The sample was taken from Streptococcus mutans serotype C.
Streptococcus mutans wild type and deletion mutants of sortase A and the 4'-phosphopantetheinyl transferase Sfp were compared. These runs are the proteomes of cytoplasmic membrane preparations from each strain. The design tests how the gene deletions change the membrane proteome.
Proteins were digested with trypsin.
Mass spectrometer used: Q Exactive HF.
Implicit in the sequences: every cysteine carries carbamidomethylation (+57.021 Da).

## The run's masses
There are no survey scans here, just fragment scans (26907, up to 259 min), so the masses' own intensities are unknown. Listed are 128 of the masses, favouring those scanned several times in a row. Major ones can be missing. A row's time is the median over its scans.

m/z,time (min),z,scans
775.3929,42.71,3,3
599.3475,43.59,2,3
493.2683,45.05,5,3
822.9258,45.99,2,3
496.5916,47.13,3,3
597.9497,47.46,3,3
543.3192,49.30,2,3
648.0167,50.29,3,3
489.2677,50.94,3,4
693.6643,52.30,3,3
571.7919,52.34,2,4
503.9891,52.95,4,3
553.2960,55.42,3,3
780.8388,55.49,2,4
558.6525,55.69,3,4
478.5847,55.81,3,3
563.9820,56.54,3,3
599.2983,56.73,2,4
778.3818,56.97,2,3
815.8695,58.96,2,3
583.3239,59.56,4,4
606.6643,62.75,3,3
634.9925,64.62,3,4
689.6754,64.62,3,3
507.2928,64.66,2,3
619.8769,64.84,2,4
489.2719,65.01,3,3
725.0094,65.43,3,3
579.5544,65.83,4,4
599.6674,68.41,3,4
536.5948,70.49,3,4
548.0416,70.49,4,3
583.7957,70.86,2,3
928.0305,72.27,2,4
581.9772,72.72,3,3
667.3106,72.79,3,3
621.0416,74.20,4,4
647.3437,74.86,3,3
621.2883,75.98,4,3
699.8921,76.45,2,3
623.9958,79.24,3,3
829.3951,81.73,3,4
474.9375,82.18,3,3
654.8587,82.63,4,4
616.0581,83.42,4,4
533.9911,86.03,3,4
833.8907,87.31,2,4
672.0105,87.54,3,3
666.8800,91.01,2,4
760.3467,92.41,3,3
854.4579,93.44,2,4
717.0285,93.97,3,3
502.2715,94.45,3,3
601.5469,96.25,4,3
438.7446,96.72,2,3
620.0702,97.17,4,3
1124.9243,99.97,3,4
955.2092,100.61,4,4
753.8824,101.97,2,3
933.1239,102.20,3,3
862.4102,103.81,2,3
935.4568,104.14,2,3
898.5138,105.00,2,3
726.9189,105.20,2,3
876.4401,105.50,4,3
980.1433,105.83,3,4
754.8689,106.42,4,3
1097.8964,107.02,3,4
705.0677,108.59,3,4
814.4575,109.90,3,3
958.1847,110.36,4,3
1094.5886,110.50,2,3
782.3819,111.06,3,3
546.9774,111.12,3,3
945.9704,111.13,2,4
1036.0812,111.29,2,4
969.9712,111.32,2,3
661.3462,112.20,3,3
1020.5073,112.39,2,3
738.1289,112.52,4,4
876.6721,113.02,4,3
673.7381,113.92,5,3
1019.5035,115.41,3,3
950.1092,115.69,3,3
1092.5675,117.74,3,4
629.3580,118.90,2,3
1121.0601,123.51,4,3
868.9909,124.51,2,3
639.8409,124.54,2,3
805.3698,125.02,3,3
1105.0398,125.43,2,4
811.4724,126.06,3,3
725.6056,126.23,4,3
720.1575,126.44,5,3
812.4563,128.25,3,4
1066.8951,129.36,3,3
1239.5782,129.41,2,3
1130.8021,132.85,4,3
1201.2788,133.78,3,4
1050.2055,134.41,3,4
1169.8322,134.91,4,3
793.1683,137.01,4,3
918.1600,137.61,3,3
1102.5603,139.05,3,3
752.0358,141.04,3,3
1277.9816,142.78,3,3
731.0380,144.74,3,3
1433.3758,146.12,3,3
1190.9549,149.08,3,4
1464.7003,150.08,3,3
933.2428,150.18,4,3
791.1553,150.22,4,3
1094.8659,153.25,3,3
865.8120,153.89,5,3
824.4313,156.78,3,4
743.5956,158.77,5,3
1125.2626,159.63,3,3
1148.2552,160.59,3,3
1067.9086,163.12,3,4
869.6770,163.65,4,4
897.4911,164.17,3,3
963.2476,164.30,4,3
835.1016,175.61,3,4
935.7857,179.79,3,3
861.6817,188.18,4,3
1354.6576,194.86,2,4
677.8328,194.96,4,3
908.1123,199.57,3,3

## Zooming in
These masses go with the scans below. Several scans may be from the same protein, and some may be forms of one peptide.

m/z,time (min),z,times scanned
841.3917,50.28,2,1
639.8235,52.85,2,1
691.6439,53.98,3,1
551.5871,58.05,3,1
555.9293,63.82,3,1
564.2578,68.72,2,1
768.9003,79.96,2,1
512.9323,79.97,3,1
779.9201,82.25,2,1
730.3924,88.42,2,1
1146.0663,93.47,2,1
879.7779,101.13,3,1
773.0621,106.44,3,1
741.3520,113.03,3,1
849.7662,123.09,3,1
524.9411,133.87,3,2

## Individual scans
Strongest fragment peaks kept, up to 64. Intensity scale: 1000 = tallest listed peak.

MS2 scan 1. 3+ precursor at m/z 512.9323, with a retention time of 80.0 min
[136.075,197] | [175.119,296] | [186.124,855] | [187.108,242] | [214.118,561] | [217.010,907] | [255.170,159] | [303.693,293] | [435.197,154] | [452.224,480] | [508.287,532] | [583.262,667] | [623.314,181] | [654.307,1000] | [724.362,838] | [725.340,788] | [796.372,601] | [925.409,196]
Annotation:
ion	m/z
immonium Y	136.075
y1	175.119
a2	186.124
int VS	187.108
b2	214.118
y3-NH3	435.197
y3	452.224
y4	583.262
y5	654.307
y6	725.340
y7	796.372
y8	925.409
Best match: NVSVVIEAAAMNYR, probability 99%

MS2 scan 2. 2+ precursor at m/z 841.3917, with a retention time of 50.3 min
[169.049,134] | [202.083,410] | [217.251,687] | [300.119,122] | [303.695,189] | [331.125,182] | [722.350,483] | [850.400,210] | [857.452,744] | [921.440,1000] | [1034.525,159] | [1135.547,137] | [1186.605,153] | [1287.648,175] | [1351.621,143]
Annotation:
ion	m/z
b2	202.083
b3	331.125
y6	722.350
y7	850.400
y8	921.440
y9	1034.525
y11-CH4SO	1186.605
y12-CH4SO	1287.648
Best match: NSETDTIAQAELM(+15.99)SR, probability 90%

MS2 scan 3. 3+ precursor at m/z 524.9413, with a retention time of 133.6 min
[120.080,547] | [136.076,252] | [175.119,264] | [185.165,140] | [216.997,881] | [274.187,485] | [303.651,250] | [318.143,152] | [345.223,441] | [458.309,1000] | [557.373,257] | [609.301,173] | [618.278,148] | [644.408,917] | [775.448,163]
Annotation:
ion	m/z
immonium F	120.080
immonium Y	136.076
y1	175.119
b3-H2O	318.143
y3	345.223
y4	458.309
y5	557.373
y6	644.408
y7	775.448
Best match: TSFIDYAMSVIVAR, probability 90%

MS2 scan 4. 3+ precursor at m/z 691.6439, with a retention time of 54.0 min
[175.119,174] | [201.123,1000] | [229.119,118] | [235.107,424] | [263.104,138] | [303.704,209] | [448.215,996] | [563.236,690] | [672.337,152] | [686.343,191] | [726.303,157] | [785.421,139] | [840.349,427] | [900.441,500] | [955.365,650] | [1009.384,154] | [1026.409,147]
Annotation:
ion	m/z
y1	175.119
a2	201.123
b2	229.119
int DF-CO	235.107
int DF	263.104
y4	448.215
y5	563.236
b6	686.343
y6	726.303
b7	785.421
y7	840.349
b8	900.441
y8	955.365
y9-NH3	1009.384
y9	1026.409
Best match: DINKNTVDFADNYDGSER, probability 99%

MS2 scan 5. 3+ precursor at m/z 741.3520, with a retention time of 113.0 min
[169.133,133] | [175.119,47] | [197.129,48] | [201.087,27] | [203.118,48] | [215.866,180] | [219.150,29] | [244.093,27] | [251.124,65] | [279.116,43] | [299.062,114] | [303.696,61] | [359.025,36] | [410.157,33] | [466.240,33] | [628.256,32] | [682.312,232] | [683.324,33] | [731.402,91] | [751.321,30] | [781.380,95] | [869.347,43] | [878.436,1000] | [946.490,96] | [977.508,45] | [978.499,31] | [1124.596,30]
Annotation:
ion	m/z
int VP-CO	169.133
y1	175.119
int VP	197.129
int DQ	244.093
a2	251.124
b2	279.116
b3	410.157
y3	466.240
b5	628.256
y5	682.312
y6	781.380
y7	878.436
y8	977.508
Best match: FMMAFINDQFVPVSEYQR, probability 99%

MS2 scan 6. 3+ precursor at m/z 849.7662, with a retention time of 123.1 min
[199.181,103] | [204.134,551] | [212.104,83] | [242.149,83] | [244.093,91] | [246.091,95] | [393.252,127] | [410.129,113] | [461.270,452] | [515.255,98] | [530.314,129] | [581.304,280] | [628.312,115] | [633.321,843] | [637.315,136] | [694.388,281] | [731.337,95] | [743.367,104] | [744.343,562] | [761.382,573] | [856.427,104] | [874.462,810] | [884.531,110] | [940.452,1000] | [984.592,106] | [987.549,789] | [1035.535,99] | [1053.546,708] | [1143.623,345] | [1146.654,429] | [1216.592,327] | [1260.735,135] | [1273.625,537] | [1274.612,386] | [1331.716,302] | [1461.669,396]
Annotation:
ion	m/z
y2	204.134
int IQ	242.149
int GMG	246.091
y5	461.270
b6	581.304
b12-H2O^2+	628.312
y7	633.321
b12^2+	637.315
b7	694.388
b14^2+	731.337
y8-H2O	743.367
y8-NH3	744.343
y8	761.382
y9	874.462
b9	940.452
y10	987.549
b10-H2O	1035.535
b10	1053.546
y12	1143.623
b11	1216.592
b12	1273.625
y14	1331.716
b14	1461.669
Best match: TSVHGVLMDIYGMGVLIQGDSGIGK, probability 99%

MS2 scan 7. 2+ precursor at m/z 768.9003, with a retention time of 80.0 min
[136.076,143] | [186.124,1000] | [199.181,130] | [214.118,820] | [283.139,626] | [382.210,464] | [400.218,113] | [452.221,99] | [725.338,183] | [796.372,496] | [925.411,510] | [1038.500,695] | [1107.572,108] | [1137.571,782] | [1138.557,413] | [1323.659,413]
The same neutral mass as scan 1, at another charge and at about the same time. The peaks in common include scan 1's b2, y3, y6, y7 and y8.
Annotation:
ion	m/z
immonium Y	136.076
a2	186.124
b2	214.118
b3-H2O	283.139
b4-H2O	382.210
b4	400.218
y3	452.221
y6	725.338
y7	796.372
y8	925.411
y9	1038.500
y10	1137.571
y12	1323.659
Best match: NVSVVIEAAAMNYR, probability 90%

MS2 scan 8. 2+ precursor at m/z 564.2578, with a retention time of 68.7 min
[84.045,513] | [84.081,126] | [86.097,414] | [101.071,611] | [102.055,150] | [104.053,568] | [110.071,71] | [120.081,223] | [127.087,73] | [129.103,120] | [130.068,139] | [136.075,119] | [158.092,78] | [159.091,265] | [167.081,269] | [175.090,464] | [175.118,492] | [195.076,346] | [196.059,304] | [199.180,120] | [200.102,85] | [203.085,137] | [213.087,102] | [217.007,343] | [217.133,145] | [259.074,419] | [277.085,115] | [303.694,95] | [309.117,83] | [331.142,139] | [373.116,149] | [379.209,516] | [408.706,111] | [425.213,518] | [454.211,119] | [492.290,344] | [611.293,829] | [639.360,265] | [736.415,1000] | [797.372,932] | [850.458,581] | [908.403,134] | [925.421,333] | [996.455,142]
Annotation:
ion	m/z
immonium Q-NH3	84.045
immonium Q	101.071
immonium M	104.053
immonium Y	136.075
y1-NH3	158.092
immonium W	159.091
a2	175.090
y1	175.118
int AQ	200.102
b2	203.085
b3	331.142
y3	425.213
y6-H2O^2+	454.211
y4	611.293
y5	797.372
y6-NH3	908.403
y6	925.421
y7	996.455
Best match: MAQWWSYR, probability 99%
Likely co-fragmented peptide: EM(+15.99)NPFLGFR (2+), giving b2 277.085, y3 379.209, y4 492.290, y5 639.360, y6 736.415, y7 850.458

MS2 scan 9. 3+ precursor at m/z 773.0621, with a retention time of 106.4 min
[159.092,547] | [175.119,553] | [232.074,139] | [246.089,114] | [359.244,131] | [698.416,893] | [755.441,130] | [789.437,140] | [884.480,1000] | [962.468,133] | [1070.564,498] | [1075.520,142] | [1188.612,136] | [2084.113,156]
Annotation:
ion	m/z
immonium W	159.092
y1	175.119
y6	698.416
y8	884.480
y9	1070.564
Best match: VDVFAKDEETLWGEPAEILR, probability 60%

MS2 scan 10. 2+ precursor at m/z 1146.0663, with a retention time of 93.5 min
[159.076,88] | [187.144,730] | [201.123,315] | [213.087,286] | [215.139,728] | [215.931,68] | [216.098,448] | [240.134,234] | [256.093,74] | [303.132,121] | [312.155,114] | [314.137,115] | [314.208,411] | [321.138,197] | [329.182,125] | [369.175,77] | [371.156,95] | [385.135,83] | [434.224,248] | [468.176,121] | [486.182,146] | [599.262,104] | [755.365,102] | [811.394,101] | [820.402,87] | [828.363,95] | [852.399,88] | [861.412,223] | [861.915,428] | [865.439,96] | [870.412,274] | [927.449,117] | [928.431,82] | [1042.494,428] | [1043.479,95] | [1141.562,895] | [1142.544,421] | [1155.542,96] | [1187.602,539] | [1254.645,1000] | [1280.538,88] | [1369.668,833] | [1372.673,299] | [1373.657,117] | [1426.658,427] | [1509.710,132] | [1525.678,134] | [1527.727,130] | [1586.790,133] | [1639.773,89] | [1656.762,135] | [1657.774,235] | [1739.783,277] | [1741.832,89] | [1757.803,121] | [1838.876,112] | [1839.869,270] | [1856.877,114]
Annotation: no assignments
Best match: no confident match

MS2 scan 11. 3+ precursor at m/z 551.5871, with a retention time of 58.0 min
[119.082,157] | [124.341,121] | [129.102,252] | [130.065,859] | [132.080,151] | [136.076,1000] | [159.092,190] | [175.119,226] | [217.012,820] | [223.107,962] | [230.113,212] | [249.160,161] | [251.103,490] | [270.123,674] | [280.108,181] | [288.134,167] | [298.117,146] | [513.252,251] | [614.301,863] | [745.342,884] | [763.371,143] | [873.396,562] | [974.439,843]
Annotation:
ion	m/z
immonium Y	136.076
immonium W	159.092
y1	175.119
int SY-CO	223.107
int TQ	230.113
int SY	251.103
a2	288.134
b2-H2O	298.117
y4	513.252
y5	614.301
y6	745.342
y7	873.396
y8	974.439
Best match: EWSYLTQMTSHNR, probability 99%

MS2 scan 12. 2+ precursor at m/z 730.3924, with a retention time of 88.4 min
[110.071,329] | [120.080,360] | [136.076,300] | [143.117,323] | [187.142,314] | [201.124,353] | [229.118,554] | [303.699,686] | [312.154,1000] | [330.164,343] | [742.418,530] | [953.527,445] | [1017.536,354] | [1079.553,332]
Annotation:
ion	m/z
a2	201.124
b2	229.118
b3-H2O	312.154
b3	330.164
y9-CH4SO	953.527
y9	1017.536
Best match: DLTIPEEM(+15.99)LLAAK, probability 90%

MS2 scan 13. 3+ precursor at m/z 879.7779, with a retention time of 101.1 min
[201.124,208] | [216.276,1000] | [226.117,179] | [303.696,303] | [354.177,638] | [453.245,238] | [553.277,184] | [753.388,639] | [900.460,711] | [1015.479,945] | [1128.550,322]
Annotation:
ion	m/z
a2	201.124
int PQ	226.117
int PQQ	354.177
int VPQQ	453.245
y4	553.277
y6	753.388
y7	900.460
y8	1015.479
y9	1128.550
Best match: EVPQQVLTTQEQQLDFSLTNYR, probability 60%

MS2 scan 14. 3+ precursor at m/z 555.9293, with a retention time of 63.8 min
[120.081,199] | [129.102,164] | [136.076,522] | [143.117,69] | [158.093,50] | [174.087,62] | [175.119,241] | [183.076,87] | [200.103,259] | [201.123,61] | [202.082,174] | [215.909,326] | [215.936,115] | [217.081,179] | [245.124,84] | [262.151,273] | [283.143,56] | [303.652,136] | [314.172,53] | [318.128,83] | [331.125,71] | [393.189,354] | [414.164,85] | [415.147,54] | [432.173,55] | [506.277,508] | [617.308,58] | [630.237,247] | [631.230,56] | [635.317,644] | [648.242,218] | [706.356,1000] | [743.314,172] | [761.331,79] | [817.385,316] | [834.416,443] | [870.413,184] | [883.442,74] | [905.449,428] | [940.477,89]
Relative to scan 2, this peptide measures about 16.00 Da lighter. Shared peaks include scan 2's b2 and b3. Moved by the same mass: scan 2's y6 to 706.356, y7 to 834.416, y8 to 905.449.
Annotation:
ion	m/z
y1-NH3	158.093
a2	174.087
y1	175.119
int AQ	200.103
b2	202.082
int SE	217.081
y2-NH3	245.124
y2	262.151
int AEL	314.172
int SET	318.128
b3	331.125
y3	393.189
b4-H2O	414.164
b4-NH3	415.147
b4	432.173
y4	506.277
y5-H2O	617.308
b6-H2O	630.237
y5	635.317
b6	648.242
y6	706.356
b7-H2O	743.314
b7	761.331
y7-NH3	817.385
y7	834.416
y8	905.449
Best match: NSETDTIAQAELMSR, probability 99%

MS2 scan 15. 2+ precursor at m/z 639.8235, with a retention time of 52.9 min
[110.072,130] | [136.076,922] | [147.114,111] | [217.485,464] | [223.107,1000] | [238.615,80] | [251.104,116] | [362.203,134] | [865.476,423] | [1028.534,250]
Annotation:
ion	m/z
immonium Y	136.076
y1	147.114
a2	223.107
b2	251.104
y3	362.203
y8	865.476
y9	1028.534
Best match: SYYGGLYISQK, probability 90%

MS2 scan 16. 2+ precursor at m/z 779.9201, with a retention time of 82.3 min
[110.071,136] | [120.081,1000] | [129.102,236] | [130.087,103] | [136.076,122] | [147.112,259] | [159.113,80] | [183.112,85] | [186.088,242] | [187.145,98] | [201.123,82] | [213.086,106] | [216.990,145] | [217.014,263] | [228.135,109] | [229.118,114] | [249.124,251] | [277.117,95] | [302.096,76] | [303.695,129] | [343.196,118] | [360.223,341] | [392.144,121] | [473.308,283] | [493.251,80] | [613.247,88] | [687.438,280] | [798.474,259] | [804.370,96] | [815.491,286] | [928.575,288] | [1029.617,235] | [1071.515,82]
Annotation:
ion	m/z
y1-H2O	129.102
y1-NH3	130.087
y1	147.112
a2	201.123
int IN	228.135
b2	229.118
int DGE	302.096
y3-NH3	343.196
y3	360.223
y4	473.308
b6-H2O	613.247
y6	687.438
y7-NH3	798.474
y7	815.491
y8	928.575
y9	1029.617
Best match: LDDGETIQTIINVK, probability 99%

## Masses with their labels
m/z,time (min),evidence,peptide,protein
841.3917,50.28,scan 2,NSETDTIAQAELM(+15.99)SR,gyrA
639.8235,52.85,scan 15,SYYGGLYISQK,Serine hydrolase (A0AAX1K4A0)
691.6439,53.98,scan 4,DINKNTVDFADNYDGSER,gyrA
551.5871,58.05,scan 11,EWSYLTQMTSHNR,hprK
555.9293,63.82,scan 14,NSETDTIAQAELMSR,gyrA
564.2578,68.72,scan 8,MAQWWSYR,gyrA
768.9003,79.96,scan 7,NVSVVIEAAAMNYR,hprK
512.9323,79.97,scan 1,NVSVVIEAAAMNYR,hprK
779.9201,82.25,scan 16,LDDGETIQTIINVK,gyrA
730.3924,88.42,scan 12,DLTIPEEM(+15.99)LLAAK,hprK
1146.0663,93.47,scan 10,unassigned,-
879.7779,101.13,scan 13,EVPQQVLTTQEQQLDFSLTNYR (uncertain),"Serine hydrolase (A0AAX1K4A0), if the peptide is right"
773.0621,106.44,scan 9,VDVFAKDEETLWGEPAEILR (uncertain),"hprK, if the peptide is right"
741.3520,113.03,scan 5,FMMAFINDQFVPVSEYQR,Serine hydrolase (A0AAX1K4A0)
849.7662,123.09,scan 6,TSVHGVLMDIYGMGVLIQGDSGIGK,hprK
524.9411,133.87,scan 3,TSFIDYAMSVIVAR,gyrA

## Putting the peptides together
- Scans 1, 6, 7, 11 and 12: 4 peptides of HPr kinase/phosphorylase (hprK, Q9ZA56). These scans cover residues 59-71, 91-103, 135-159 and 270-283 of its 311 residues. Scan 9 may belong here too.
- Scans 2, 3, 4, 8, 14 and 16: 5 peptides of DNA gyrase subunit A (gyrA, A0A0D6A8N1). These scans cover residues 22-35, 95-102, 140-157, 401-415 and 594-607 of its 825 residues.
- Scans 5 and 15: 2 peptides of Serine hydrolase (IGS65_003695, A0AAX1K4A0). These scans cover residues 262-279 and 287-297 of its 359 residues. Scan 13 may belong here too.